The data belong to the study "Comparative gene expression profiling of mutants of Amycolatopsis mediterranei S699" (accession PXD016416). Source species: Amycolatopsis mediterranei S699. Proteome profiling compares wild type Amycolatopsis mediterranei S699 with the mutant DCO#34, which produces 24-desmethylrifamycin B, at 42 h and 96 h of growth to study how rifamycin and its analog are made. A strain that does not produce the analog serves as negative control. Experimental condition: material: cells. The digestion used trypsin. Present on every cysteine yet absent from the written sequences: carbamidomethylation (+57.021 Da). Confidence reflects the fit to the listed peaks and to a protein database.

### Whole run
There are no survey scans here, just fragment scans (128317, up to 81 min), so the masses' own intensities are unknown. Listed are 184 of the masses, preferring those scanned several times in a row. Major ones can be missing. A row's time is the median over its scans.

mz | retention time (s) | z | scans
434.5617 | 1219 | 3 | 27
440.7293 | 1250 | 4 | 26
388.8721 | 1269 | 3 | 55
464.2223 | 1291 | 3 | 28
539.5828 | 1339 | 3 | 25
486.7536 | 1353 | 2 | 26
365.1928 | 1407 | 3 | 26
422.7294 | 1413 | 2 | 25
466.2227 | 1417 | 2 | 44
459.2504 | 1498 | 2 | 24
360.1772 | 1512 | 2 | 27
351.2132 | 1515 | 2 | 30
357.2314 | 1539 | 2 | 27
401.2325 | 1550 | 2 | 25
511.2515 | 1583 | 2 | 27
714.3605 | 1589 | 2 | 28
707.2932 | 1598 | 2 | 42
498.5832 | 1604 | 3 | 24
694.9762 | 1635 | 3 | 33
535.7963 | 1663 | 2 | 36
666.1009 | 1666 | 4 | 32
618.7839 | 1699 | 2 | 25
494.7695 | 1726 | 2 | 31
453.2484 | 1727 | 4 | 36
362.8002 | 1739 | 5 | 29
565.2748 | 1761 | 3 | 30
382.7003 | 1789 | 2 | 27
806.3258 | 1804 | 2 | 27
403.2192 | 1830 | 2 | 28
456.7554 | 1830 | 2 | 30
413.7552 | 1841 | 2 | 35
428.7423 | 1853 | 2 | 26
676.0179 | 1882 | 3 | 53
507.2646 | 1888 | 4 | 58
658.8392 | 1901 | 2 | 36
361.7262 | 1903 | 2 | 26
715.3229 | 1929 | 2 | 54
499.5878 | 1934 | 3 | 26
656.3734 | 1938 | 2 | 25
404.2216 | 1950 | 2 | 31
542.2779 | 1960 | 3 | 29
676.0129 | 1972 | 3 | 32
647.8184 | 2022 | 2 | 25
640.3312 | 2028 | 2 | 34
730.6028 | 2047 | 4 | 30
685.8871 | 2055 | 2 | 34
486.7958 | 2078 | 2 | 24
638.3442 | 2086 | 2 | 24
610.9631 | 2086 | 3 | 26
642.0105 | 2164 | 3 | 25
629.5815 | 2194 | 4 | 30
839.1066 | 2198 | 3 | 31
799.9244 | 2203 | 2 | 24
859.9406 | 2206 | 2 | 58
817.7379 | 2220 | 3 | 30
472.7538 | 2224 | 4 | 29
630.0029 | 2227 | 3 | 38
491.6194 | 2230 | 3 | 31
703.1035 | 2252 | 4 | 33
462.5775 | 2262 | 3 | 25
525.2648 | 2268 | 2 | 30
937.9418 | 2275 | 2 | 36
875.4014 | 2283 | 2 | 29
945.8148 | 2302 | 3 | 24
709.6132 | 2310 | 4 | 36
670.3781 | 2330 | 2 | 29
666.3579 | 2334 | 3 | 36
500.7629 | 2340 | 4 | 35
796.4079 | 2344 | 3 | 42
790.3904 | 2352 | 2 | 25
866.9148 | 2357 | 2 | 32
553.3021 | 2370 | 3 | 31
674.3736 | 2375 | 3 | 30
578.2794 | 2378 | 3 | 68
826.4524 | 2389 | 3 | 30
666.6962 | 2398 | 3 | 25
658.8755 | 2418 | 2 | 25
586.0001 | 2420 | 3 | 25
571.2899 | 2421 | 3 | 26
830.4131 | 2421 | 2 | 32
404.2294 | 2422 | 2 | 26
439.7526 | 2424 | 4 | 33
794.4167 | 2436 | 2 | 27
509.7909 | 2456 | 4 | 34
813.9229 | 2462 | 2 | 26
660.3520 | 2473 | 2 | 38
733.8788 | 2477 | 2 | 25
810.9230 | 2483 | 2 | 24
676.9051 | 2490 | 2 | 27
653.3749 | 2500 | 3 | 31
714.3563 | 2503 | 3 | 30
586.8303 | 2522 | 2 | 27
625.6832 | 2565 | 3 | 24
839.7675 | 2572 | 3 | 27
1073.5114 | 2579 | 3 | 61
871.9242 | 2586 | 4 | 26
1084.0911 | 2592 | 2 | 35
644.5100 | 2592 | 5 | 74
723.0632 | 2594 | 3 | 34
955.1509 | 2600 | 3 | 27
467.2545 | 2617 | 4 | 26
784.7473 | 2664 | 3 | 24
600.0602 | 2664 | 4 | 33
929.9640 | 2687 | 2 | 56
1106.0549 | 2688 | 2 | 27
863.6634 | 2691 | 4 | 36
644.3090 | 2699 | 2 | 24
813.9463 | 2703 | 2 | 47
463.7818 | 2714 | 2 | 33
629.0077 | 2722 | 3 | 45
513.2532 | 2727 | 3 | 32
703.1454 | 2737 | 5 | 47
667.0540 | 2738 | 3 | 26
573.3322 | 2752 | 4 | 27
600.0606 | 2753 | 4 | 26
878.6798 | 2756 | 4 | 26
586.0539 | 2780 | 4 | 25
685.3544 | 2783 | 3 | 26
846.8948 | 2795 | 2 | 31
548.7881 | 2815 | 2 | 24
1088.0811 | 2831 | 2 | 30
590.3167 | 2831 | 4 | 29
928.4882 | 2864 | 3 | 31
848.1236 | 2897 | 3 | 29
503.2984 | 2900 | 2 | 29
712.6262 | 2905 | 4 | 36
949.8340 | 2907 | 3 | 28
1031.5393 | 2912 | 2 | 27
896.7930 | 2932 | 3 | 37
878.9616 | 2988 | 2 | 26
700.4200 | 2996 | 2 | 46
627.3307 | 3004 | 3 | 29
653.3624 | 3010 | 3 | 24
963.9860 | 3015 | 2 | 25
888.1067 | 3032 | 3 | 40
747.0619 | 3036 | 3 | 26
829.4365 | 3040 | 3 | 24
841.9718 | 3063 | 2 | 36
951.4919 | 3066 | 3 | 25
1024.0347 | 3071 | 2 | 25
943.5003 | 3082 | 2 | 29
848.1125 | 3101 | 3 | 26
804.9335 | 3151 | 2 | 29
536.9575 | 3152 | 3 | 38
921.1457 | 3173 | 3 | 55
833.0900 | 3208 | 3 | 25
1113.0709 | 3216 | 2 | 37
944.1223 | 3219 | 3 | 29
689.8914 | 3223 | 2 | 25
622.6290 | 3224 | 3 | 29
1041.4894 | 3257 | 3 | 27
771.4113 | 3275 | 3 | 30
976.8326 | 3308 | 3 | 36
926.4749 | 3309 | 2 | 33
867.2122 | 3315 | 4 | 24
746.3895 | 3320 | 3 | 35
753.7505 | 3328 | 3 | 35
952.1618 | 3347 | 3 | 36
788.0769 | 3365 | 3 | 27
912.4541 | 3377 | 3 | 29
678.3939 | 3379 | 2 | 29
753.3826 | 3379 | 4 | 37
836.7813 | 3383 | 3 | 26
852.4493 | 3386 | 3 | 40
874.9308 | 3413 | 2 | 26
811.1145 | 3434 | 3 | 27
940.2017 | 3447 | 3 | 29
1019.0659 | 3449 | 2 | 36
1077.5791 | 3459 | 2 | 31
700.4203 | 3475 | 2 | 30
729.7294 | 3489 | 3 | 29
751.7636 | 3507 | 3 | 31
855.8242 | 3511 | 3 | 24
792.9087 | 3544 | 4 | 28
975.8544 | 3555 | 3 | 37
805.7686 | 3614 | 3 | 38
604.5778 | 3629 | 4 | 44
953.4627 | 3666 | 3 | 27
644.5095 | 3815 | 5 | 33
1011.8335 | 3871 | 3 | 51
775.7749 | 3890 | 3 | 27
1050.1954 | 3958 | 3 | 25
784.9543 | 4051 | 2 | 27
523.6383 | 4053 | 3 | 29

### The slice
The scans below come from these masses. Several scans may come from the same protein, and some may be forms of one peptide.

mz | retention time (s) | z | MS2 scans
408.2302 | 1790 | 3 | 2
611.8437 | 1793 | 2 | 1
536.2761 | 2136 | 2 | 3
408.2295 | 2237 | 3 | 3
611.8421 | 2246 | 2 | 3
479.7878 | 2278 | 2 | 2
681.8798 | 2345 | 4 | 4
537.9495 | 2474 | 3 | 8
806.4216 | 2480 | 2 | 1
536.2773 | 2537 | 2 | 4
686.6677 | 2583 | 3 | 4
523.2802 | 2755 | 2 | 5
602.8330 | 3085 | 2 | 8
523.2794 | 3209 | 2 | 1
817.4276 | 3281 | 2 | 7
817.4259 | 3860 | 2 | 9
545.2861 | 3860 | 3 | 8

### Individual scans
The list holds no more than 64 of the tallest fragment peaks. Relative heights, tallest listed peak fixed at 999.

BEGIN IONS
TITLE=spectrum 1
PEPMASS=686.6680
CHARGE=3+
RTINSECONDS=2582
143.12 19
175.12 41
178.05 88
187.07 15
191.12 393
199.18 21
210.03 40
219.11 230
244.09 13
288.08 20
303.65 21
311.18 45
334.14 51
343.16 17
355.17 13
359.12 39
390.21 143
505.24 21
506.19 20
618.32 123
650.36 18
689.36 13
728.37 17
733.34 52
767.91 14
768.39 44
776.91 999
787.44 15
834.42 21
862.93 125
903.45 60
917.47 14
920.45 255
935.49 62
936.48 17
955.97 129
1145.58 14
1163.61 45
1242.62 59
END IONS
Call: FADGDPGRPLEGLDLDQSR, 0.99
Identified fragments:
175.12  y1
187.07  internal AD
191.12  a2
219.11  b2
244.09  internal DQ
288.08  internal DGD
311.18  internal PGR
334.14  b3
359.12  internal ADGD
390.21  y3
505.24  y4
506.19  b5
618.32  y5
650.36  internal PGRPLE
728.37  y13 2+
733.34  y6
767.91  y14-H2O 2+
768.39  b15-H2O 2+
776.91  y14 2+
834.42  y15 2+
862.93  y16 2+
903.45  y8
920.45  y17 2+
955.97  y18 2+
1145.58  y10
1242.62  y11

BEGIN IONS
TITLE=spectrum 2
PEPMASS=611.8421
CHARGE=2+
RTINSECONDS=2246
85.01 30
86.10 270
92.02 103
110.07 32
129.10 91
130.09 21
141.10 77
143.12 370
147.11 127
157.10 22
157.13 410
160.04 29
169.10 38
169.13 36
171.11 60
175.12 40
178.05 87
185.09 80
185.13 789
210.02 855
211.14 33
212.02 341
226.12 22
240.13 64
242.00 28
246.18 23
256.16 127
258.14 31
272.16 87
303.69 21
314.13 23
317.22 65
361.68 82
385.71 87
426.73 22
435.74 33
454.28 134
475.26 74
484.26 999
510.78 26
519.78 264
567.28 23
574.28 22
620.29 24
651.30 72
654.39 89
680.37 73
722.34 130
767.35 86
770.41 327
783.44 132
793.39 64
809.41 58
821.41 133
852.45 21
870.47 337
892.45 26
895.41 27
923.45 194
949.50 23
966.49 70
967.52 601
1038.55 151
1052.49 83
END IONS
Call: ALAPSESIHAVK, 0.99
Identified fragments:
86.10  imm. L/I
110.07  imm. H
129.10  y1-H2O
130.09  y1-NH3
141.10  internal AP-CO
143.12  internal AV-CO
147.11  y1
157.10  internal PS-CO
157.13  a2
169.10  internal AP
171.11  internal AV
185.09  internal PS
185.13  b2
246.18  y2
256.16  b3
314.13  internal PSE
317.22  y3
426.73  y8-H2O 2+
435.74  y8 2+
454.28  y4
475.26  y9-H2O 2+
484.26  y9 2+
510.78  y10-H2O 2+
519.78  y10 2+
651.30  internal PSESIH
654.39  y6
870.47  y8
949.50  y9-H2O
967.52  y9
1038.55  y10

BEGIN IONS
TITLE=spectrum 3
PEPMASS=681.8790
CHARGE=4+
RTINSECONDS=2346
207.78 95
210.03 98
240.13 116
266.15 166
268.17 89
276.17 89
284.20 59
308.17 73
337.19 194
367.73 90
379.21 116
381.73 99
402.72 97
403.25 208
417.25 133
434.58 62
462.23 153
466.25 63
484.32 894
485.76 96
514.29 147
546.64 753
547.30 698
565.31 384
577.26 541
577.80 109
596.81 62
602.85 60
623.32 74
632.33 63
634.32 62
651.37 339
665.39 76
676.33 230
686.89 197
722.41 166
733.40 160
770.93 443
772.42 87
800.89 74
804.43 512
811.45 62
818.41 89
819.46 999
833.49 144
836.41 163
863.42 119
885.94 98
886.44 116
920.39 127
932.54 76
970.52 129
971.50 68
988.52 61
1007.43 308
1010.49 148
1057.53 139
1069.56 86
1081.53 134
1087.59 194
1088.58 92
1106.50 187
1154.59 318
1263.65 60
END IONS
Call: GIHASVPAAPSVPPAAPPPASRPDPVIR, 0.99
Identified fragments:
240.13  internal PAA
266.15  internal PPA
268.17  internal VPA
308.17  b3
337.19  internal PAAP
379.21  b4
402.72  b9 2+
434.58  y12 3+
466.25  b5
484.32  y4
485.76  b11-H2O 2+
514.29  y15 3+
546.64  y16 3+
547.30  b6-H2O
565.31  b6
602.85  y11 2+
651.37  y12 2+
686.89  y13 2+
722.41  y14 2+
733.40  b8
770.93  y15 2+
804.43  b9
819.46  y16 2+
970.52  b11-H2O
988.52  b11
1087.59  b12
Looks chimeric with: ALVAFTQSGDTVR/2 at m/z 682.86, with b3 284.20, y6 634.32, y8 863.42, y9 1010.49, y10 1081.53

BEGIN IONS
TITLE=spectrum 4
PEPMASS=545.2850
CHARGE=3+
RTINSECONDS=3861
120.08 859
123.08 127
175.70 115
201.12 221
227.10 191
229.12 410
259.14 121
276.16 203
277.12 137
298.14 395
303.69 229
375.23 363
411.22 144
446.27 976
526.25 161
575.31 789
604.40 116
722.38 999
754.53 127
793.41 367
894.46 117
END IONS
Call: LDPEALTTAFEAVTR, 0.99
Identified fragments:
120.08  imm. F
201.12  a2
227.10  internal PE
229.12  b2
259.14  y2-NH3
276.16  y2
277.12  internal FE
298.14  internal PEA
375.23  y3
411.22  internal PEAL
446.27  y4
526.25  b5
575.31  y5
722.38  y6
793.41  y7
894.46  y8

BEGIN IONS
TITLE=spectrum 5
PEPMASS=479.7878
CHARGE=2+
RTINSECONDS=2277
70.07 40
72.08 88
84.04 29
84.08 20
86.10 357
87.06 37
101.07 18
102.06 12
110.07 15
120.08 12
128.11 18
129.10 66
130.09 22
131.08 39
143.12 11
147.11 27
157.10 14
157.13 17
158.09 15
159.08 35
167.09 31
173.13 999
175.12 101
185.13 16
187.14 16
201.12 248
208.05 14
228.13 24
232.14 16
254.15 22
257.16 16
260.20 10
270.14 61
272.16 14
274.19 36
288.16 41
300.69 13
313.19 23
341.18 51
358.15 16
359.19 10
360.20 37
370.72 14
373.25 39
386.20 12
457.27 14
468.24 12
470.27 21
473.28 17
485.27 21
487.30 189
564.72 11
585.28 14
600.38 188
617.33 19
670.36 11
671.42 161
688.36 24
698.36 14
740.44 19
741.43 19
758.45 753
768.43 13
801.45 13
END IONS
Call: SLSALNVVR, 0.99
Identified fragments:
72.08  imm. V
86.10  imm. L/I
87.06  imm. N
131.08  internal SA-CO
157.13  internal AL-CO
158.09  y1-NH3
159.08  internal SA
173.13  a2
175.12  y1
185.13  internal AL
201.12  b2
228.13  internal LN
254.15  internal LSA-H2O
257.16  y2-NH3
270.14  b3-H2O
272.16  internal LSA
274.19  y2
288.16  b3
300.69  y5 2+
313.19  internal NVV
341.18  b4-H2O
359.19  b4
370.72  y7-H2O 2+
373.25  y3
386.20  internal SALN
470.27  y4-NH3
487.30  y4
600.38  y5
671.42  y6
740.44  y7-H2O
741.43  y7-NH3
758.45  y7

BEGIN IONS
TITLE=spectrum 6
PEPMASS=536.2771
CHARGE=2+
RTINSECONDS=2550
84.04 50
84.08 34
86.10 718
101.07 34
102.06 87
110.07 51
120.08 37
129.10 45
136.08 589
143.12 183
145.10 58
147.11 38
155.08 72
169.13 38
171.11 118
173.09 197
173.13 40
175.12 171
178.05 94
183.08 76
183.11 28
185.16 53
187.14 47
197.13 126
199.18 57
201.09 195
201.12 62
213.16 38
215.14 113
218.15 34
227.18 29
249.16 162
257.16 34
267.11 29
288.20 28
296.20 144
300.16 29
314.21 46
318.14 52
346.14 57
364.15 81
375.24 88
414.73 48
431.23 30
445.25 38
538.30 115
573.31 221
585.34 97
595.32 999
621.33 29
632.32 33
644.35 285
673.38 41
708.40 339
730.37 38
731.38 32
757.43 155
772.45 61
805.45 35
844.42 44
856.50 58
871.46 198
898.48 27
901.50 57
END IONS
Call: EAYIGYTVR, 0.99
Identified fragments:
84.04  imm. E-H2O
86.10  imm. L/I
102.06  a1
136.08  imm. Y
143.12  internal IG-CO
171.11  internal IG
173.09  a2
173.13  internal TV-CO
175.12  y1
183.08  b2-H2O
183.11  internal TV-H2O
201.09  b2
201.12  internal TV
257.16  y2-NH3
346.14  b3-H2O
364.15  b3
375.24  y3
538.30  y4
595.32  y5
708.40  y6
871.46  y7
Looks chimeric with: LTVLAGAAGAAR/2 at m/z 535.82, with b2 215.14, b3 314.21, y5 445.25, y7 573.31, y8 644.35, y9 757.43, y10 856.50

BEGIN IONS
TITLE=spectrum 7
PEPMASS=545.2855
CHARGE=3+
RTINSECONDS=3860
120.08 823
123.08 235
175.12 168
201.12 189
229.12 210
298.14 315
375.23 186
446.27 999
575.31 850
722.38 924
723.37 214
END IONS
Same precursor as scan 4 and at about the same time. Recurring here: scan 4's b2, y3, y4, y5 and y6.
Call: LDPEALTTAFEAVTR, 0.90
Identified fragments:
120.08  imm. F
175.12  y1
201.12  a2
229.12  b2
298.14  internal PEA
375.23  y3
446.27  y4
575.31  y5
722.38  y6

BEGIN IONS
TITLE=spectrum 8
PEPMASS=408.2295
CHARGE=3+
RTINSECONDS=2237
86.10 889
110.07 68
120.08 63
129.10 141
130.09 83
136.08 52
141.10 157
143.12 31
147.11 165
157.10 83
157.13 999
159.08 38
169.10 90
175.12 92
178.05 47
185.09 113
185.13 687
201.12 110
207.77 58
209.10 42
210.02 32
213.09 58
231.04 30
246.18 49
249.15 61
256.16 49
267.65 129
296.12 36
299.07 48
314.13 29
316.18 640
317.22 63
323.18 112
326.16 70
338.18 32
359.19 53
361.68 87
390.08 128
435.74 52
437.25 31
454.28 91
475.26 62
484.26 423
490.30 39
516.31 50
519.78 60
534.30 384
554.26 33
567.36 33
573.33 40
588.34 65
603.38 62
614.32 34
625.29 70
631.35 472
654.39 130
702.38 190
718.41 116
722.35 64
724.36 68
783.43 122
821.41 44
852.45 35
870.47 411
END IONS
Same neutral mass as scan 2, in a different charge state and at about the same time. The peaks in common include that scan's y2, y3, y4, y6, y8, y8 2+, y9 2+ and y10 2+.
Call: ALAPSESIHAVK, 0.99
Identified fragments:
86.10  imm. L/I
110.07  imm. H
129.10  y1-H2O
130.09  y1-NH3
141.10  internal AP-CO
147.11  y1
157.10  internal PS-CO
157.13  a2
169.10  internal AP
185.09  internal PS
185.13  b2
201.12  internal SI
209.10  internal HA
246.18  y2
256.16  b3
296.12  internal PSE-H2O
314.13  internal PSE
317.22  y3
323.18  y9 3+
338.18  internal SIH
435.74  y8 2+
437.25  y4-NH3
454.28  y4
475.26  y9-H2O 2+
484.26  y9 2+
519.78  y10 2+
567.36  y5
654.39  y6
783.43  y7
852.45  y8-H2O
870.47  y8

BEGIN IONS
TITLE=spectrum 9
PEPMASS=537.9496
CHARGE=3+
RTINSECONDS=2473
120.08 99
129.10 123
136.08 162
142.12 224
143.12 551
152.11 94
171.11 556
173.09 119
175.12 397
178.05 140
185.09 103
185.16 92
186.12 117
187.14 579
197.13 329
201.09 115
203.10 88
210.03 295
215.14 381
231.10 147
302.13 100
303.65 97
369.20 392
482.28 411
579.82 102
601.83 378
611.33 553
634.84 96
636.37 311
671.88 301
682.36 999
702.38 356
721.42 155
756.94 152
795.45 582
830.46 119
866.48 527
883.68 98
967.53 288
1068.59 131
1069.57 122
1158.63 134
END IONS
Call: LTEAETTALAELGHR, 0.99
Identified fragments:
143.12  internal LG-CO
171.11  internal LG
173.09  internal TA
175.12  y1
185.09  internal TT-H2O
187.14  a2
197.13  b2-H2O
201.09  internal EA
203.10  internal TT
215.14  b2
231.10  internal TE
302.13  internal TEA
369.20  y3
482.28  y4
611.33  y5
634.84  y12 2+
682.36  y6
795.45  y7
866.48  y8
967.53  y9
1068.59  y10

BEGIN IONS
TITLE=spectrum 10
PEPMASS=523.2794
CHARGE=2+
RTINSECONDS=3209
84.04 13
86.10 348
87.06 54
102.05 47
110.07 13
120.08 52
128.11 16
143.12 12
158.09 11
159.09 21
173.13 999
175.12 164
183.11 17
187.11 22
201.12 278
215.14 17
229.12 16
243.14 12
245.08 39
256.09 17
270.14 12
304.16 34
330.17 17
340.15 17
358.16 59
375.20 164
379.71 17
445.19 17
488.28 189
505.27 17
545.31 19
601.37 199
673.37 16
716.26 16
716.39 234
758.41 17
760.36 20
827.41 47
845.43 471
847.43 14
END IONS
Call: SLEDLLAER, 0.99
Identified fragments:
84.04  imm. E-H2O
86.10  imm. L/I
102.05  imm. E
158.09  y1-NH3
173.13  a2
175.12  y1
183.11  b2-H2O
201.12  b2
229.12  internal DL
245.08  internal ED
304.16  y2
330.17  b3
358.16  internal LED
375.20  y3
445.19  b4
488.28  y4
601.37  y5
716.39  y6
845.43  y7

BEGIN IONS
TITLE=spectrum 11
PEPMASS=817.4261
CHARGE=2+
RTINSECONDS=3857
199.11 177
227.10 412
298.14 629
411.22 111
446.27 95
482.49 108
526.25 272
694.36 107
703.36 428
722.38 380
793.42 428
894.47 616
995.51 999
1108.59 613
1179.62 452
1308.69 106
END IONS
The same neutral mass as scan 4, in a different charge state and at about the same time. Recurring here: that scan's b5, y4, y6, y7 and y8.
Call: LDPEALTTAFEAVTR, 0.99
Identified fragments:
199.11  internal PE-CO
227.10  internal PE
298.14  internal PEA
411.22  internal PEAL
446.27  y4
526.25  b5
694.36  y13-H2O 2+
703.36  y13 2+
722.38  y6
793.42  y7
894.47  y8
995.51  y9
1108.59  y10
1179.62  y11
1308.69  y12

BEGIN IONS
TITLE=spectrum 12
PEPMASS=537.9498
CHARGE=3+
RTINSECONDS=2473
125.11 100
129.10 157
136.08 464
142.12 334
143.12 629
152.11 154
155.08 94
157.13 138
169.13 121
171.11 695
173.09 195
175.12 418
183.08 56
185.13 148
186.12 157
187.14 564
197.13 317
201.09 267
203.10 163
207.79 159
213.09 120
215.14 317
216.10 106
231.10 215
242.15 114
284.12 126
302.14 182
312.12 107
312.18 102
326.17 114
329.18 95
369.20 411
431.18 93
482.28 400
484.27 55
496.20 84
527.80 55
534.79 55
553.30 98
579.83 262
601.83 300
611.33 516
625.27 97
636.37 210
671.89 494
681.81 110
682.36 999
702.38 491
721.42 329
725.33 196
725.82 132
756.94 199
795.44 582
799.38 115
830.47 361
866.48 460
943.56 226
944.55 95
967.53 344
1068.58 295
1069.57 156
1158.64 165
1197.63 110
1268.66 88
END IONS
The same precursor as scan 9 and at about the same time. Shared peaks include that scan's y3, y4, y5, y6, y7, y8, y9 and y10.
Call: LTEAETTALAELGHR, 0.99
Identified fragments:
143.12  internal LG-CO
155.08  internal TA-H2O
157.13  internal AL-CO
171.11  internal LG
173.09  internal TA
175.12  y1
183.08  internal EA-H2O
185.13  internal AL
187.14  a2
197.13  b2-H2O
201.09  internal EA
203.10  internal TT
213.09  internal TE-H2O
215.14  b2
231.10  internal TE
284.12  internal TEA-H2O
302.14  internal TEA
312.18  y2
326.17  b3-H2O
369.20  y3
431.18  internal TEAE
482.28  y4
484.27  y9 2+
534.79  y10 2+
611.33  y5
682.36  y6
795.44  y7
799.38  b8-H2O
866.48  y8
967.53  y9
1068.58  y10
1197.63  y11
1268.66  y12

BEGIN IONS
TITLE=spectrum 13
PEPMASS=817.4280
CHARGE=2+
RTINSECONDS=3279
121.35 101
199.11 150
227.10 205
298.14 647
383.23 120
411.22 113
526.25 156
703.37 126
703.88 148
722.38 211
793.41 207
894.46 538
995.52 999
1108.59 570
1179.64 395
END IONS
Same precursor as scan 11, but 10 min earlier. The peaks in common include scan 11's b5, y6, y7, y8, y9, y10, y11 and y13 2+.
Call: LDPEALTTAFEAVTR, 0.99
Identified fragments:
199.11  internal PE-CO
227.10  internal PE
298.14  internal PEA
411.22  internal PEAL
526.25  b5
703.37  y13 2+
722.38  y6
793.41  y7
894.46  y8
995.52  y9
1108.59  y10
1179.64  y11

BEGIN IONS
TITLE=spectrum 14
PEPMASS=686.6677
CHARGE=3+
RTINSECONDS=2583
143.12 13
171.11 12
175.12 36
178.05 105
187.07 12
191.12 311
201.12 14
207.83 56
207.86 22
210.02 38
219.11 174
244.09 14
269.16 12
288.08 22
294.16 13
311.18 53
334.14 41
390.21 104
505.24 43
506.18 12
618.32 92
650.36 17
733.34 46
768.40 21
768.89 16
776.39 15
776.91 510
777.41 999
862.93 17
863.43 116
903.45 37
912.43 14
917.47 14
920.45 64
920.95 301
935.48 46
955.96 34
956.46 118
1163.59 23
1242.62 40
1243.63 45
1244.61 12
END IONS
The same precursor as scan 1 and at about the same time. Recurring here: that scan's y5, y6, y8, y11, y14 2+, y16 2+, y17 2+ and y18 2+.
Call: FADGDPGRPLEGLDLDQSR, 0.99
Identified fragments:
143.12  internal GL-CO
171.11  internal GL
175.12  y1
187.07  internal AD
191.12  a2
219.11  b2
244.09  internal DQ
288.08  internal DGD
311.18  internal PGR
334.14  b3
390.21  y3
505.24  y4
506.18  b5
618.32  y5
650.36  internal PGRPLE
733.34  y6
768.40  y14-NH3 2+
776.91  y14 2+
862.93  y16 2+
903.45  y8
920.45  y17 2+
955.96  y18 2+
1242.62  y11
1243.63  y11 isotope

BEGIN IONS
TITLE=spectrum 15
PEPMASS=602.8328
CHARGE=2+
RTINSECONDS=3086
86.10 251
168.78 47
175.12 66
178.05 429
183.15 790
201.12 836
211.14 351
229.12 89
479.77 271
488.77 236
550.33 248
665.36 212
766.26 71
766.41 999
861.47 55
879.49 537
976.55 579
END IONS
Call: DLPLTDLVYR, 0.99
Identified fragments:
86.10  imm. L/I
175.12  y1
183.15  internal LP-CO
201.12  a2
211.14  internal LP
229.12  b2
479.77  y8-H2O 2+
488.77  y8 2+
550.33  y4
665.36  y5
766.41  y6
861.47  y7-H2O
879.49  y7
976.55  y8

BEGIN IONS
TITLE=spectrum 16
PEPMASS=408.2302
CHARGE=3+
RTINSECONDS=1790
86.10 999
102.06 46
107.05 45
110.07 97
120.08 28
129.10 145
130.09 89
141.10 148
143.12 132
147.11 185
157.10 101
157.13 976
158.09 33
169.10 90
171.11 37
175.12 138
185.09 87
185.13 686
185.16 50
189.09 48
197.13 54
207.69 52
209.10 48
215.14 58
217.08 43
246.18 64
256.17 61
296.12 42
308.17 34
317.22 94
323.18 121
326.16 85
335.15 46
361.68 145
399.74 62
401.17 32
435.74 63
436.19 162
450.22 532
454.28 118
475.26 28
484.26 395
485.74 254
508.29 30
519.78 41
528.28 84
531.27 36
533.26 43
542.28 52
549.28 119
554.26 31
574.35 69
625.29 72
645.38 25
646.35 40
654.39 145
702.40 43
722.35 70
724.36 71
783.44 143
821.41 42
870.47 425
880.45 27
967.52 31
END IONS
Same neutral mass as scan 2, at another charge, but 8 min earlier. Recurring here: scan 2's y3, y4, y6, y8, y8 2+, y9, y9 2+ and y10 2+.
Call: ALAPSESIHAVK, 0.99
Identified fragments:
86.10  imm. L/I
102.06  imm. E
110.07  imm. H
129.10  y1-H2O
130.09  y1-NH3
141.10  internal AP-CO
143.12  internal AV-CO
147.11  y1
157.10  internal PS-CO
157.13  a2
169.10  internal AP
171.11  internal AV
185.09  internal PS
185.13  b2
189.09  internal SE-CO
209.10  internal HA
217.08  internal SE
246.18  y2
256.17  b3
308.17  internal HAV
317.22  y3
323.18  y9 3+
401.17  internal PSES
435.74  y8 2+
454.28  y4
475.26  y9-H2O 2+
484.26  y9 2+
519.78  y10 2+
654.39  y6
783.44  y7
870.47  y8
967.52  y9

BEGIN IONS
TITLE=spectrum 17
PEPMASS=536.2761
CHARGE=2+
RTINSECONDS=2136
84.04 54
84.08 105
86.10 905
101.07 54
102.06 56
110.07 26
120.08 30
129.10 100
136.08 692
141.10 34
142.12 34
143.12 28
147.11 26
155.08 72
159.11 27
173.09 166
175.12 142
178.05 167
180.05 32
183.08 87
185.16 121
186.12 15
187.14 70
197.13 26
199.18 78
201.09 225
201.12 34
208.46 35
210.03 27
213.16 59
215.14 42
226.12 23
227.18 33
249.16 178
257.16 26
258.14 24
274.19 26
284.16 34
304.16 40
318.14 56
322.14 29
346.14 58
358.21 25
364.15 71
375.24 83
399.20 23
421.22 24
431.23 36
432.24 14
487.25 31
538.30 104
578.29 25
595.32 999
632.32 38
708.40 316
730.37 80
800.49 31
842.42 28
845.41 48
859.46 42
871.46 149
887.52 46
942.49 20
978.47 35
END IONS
Same precursor as scan 6, but 7 min earlier. Recurring here: scan 6's b2, b3, y1, y3, y4, y5, y6 and y7.
Call: EAYIGYTVR, 0.99
Identified fragments:
84.04  imm. E-H2O
86.10  imm. L/I
102.06  a1
136.08  imm. Y
173.09  a2
175.12  y1
183.08  b2-H2O
201.09  b2
201.12  internal TV
257.16  y2-NH3
274.19  y2
322.14  internal GYT
346.14  b3-H2O
358.21  y3-NH3
364.15  b3
375.24  y3
538.30  y4
578.29  y5-NH3
595.32  y5
708.40  y6
871.46  y7

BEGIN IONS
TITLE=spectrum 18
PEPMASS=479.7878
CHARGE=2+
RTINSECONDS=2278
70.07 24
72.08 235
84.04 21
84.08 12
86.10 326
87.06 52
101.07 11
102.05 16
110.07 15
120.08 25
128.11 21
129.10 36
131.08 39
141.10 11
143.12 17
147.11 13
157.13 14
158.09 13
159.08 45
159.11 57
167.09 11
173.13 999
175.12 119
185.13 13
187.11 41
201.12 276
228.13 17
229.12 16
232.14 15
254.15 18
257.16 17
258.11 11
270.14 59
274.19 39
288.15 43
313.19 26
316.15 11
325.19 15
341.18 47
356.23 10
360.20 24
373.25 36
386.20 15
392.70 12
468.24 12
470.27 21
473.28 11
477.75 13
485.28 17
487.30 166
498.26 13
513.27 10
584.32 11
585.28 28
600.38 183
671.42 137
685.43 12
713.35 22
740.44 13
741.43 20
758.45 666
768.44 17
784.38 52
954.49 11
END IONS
The same precursor as scan 5 and at about the same time. The peaks in common include scan 5's b3, y1, y2, y3, y4, y5, y6 and y7.
Call: SLSALNVVR, 0.99
Identified fragments:
72.08  imm. V
86.10  imm. L/I
87.06  imm. N
131.08  internal SA-CO
157.13  internal AL-CO
158.09  y1-NH3
159.08  internal SA
173.13  a2
175.12  y1
185.13  internal AL
201.12  b2
228.13  internal LN
257.16  y2-NH3
270.14  b3-H2O
274.19  y2
288.15  b3
313.19  internal NVV
341.18  b4-H2O
356.23  y3-NH3
373.25  y3
386.20  internal SALN
470.27  y4-NH3
487.30  y4
600.38  y5
671.42  y6
740.44  y7-H2O
741.43  y7-NH3
758.45  y7
Looks chimeric with: VSVEAGIAQSWHR/3 at m/z 480.58, with b2 187.11, y4 585.28, y5 713.35, y6 784.38, y8 954.49

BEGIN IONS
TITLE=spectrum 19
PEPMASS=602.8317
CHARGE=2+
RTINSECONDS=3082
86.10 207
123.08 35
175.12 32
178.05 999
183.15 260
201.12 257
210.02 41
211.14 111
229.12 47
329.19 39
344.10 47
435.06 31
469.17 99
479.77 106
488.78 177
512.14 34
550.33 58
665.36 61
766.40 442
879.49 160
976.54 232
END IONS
The same precursor as scan 15 and at about the same time. Shared peaks include scan 15's b2, y1, y4, y5, y6, y7, y8 and y8 2+.
Call: DLPLTDLVYR, 0.99
Identified fragments:
86.10  imm. L/I
175.12  y1
183.15  internal LP-CO
201.12  a2
211.14  internal LP
229.12  b2
479.77  y8-H2O 2+
488.78  y8 2+
550.33  y4
665.36  y5
766.40  y6
879.49  y7
976.54  y8

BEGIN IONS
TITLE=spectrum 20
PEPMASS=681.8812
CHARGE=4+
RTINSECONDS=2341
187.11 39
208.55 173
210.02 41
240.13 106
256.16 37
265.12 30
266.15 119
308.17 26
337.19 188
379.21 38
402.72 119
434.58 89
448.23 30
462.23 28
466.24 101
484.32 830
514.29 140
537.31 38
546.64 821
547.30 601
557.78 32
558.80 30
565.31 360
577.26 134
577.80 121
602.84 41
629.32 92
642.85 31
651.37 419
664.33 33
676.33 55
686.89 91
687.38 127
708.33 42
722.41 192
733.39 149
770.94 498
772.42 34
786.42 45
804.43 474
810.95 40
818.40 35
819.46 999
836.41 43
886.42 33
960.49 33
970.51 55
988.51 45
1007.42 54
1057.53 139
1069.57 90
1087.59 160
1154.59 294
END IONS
The same precursor as scan 3 and at about the same time. The peaks in common include scan 3's y12 2+, y12 3+, y13 2+, y14 2+, y15 2+, y15 3+, y16 2+ and y16 3+.
Call: GIHASVPAAPSVPPAAPPPASRPDPVIR, 0.99
Identified fragments:
187.11  internal SV
240.13  internal PAA
266.15  internal PPA
308.17  b3
337.19  internal PAAP
379.21  b4
402.72  b9 2+
434.58  y12 3+
448.23  b5-H2O
466.24  b5
484.32  y4
514.29  y15 3+
546.64  y16 3+
547.30  b6-H2O
565.31  b6
602.84  y11 2+
642.85  y12-NH3 2+
651.37  y12 2+
686.89  y13 2+
722.41  y14 2+
733.39  b8
770.94  y15 2+
786.42  b9-H2O
804.43  b9
810.95  y16-NH3 2+
819.46  y16 2+
970.51  b11-H2O
1069.57  b12-H2O
1087.59  b12

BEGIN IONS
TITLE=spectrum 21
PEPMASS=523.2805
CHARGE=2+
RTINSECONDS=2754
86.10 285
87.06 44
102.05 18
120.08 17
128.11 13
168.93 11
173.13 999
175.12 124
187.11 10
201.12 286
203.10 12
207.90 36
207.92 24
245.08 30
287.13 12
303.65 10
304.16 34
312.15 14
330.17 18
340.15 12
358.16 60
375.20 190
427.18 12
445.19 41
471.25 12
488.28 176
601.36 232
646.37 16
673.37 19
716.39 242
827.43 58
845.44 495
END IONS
The same precursor as scan 10, but 8 min earlier. The peaks in common include that scan's b4, y1, y2, y3, y4, y5, y6 and y7.
Call: SLEDLLAER, 0.99
Identified fragments:
86.10  imm. L/I
102.05  imm. E
173.13  a2
175.12  y1
201.12  b2
245.08  internal ED
287.13  y2-NH3
304.16  y2
312.15  b3-H2O
330.17  b3
375.20  y3
427.18  b4-H2O
445.19  b4
471.25  y8-NH3 2+
488.28  y4
601.36  y5
716.39  y6
827.43  y7-H2O
845.44  y7

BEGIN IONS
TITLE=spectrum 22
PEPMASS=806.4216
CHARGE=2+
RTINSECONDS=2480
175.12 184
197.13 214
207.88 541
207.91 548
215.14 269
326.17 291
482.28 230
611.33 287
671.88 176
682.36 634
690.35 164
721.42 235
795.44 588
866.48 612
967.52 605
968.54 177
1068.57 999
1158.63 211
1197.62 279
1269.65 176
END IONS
The same neutral mass as scan 12, at another charge and at about the same time. Recurring here: that scan's y4, y5, y6, y7, y8, y9, y10 and y11.
Call: LTEAETTALAELGHR, 0.99
Identified fragments:
175.12  y1
197.13  b2-H2O
215.14  b2
326.17  b3-H2O
482.28  y4
611.33  y5
682.36  y6
690.35  y13-H2O 2+
795.44  y7
866.48  y8
967.52  y9
1068.57  y10
1197.62  y11

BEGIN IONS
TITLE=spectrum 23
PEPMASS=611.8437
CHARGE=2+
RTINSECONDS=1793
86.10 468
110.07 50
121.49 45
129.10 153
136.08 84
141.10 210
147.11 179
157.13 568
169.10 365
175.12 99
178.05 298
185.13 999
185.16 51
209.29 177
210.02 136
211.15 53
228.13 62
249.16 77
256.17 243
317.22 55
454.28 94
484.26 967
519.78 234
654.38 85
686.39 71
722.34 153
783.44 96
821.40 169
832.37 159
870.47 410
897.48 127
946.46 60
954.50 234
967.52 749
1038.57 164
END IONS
Same precursor as scan 2, but 8 min earlier. Shared peaks include scan 2's y1, y3, y4, y8, y9, y9 2+, y10 and y10 2+.
Call: ALAPSESIHAVK, 0.99
Identified fragments:
86.10  imm. L/I
110.07  imm. H
129.10  y1-H2O
141.10  internal AP-CO
147.11  y1
157.13  a2
169.10  internal AP
185.13  b2
256.17  b3
317.22  y3
454.28  y4
484.26  y9 2+
519.78  y10 2+
783.44  y7
870.47  y8
967.52  y9
1038.57  y10

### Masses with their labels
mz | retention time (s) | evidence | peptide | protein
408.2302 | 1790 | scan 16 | ALAPSESIHAVK | Phthiocerol/phthiodiolone dimycocerosyl transferase (A0A9R0NR74)
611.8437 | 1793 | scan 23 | ALAPSESIHAVK | Phthiocerol/phthiodiolone dimycocerosyl transferase (A0A9R0NR74)
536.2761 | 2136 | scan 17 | EAYIGYTVR | Phthiocerol/phthiodiolone dimycocerosyl transferase (A0A9R0NR74)
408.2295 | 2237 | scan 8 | ALAPSESIHAVK | Phthiocerol/phthiodiolone dimycocerosyl transferase (A0A9R0NR74)
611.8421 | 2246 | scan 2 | ALAPSESIHAVK | Phthiocerol/phthiodiolone dimycocerosyl transferase (A0A9R0NR74)
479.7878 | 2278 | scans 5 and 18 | SLSALNVVR | Phthiocerol/phthiodiolone dimycocerosyl transferase (A0A9R0NR74)
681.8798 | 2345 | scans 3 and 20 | GIHASVPAAPSVPPAAPPPASRPDPVIR | Phthiocerol/phthiodiolone dimycocerosyl transferase (A0A9R0NR74)
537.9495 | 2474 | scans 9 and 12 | LTEAETTALAELGHR | Phthiocerol/phthiodiolone dimycocerosyl transferase (A0A9R0NR74)
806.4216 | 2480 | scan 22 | LTEAETTALAELGHR | Phthiocerol/phthiodiolone dimycocerosyl transferase (A0A9R0NR74)
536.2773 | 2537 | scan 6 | EAYIGYTVR | Phthiocerol/phthiodiolone dimycocerosyl transferase (A0A9R0NR74)
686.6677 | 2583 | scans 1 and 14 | FADGDPGRPLEGLDLDQSR | Phthiocerol/phthiodiolone dimycocerosyl transferase (A0A9R0NR74)
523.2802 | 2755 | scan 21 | SLEDLLAER | Phthiocerol/phthiodiolone dimycocerosyl transferase (A0A9R0NR74)
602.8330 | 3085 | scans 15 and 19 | DLPLTDLVYR | Phthiocerol/phthiodiolone dimycocerosyl transferase (A0A9R0NR74)
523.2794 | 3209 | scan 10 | SLEDLLAER | Phthiocerol/phthiodiolone dimycocerosyl transferase (A0A9R0NR74)
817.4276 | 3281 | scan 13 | LDPEALTTAFEAVTR | Phthiocerol/phthiodiolone dimycocerosyl transferase (A0A9R0NR74)
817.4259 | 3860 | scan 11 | LDPEALTTAFEAVTR | Phthiocerol/phthiodiolone dimycocerosyl transferase (A0A9R0NR74)
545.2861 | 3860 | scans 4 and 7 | LDPEALTTAFEAVTR | Phthiocerol/phthiodiolone dimycocerosyl transferase (A0A9R0NR74)

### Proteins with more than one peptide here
- Scans 1, 2, 3, 4, 5, 6, 7, 8, 9, 10, 11, 12, 13, 14, 15, 16, 17, 18, 19, 20, 21, 22 and 23: 9 peptides of Phthiocerol/phthiodiolone dimycocerosyl transferase (RAM_03305, A0A9R0NR74). These scans cover residues 9-29, 34-48, 77-104, 155-191, 198-212 and 234-243 of its 403 residues.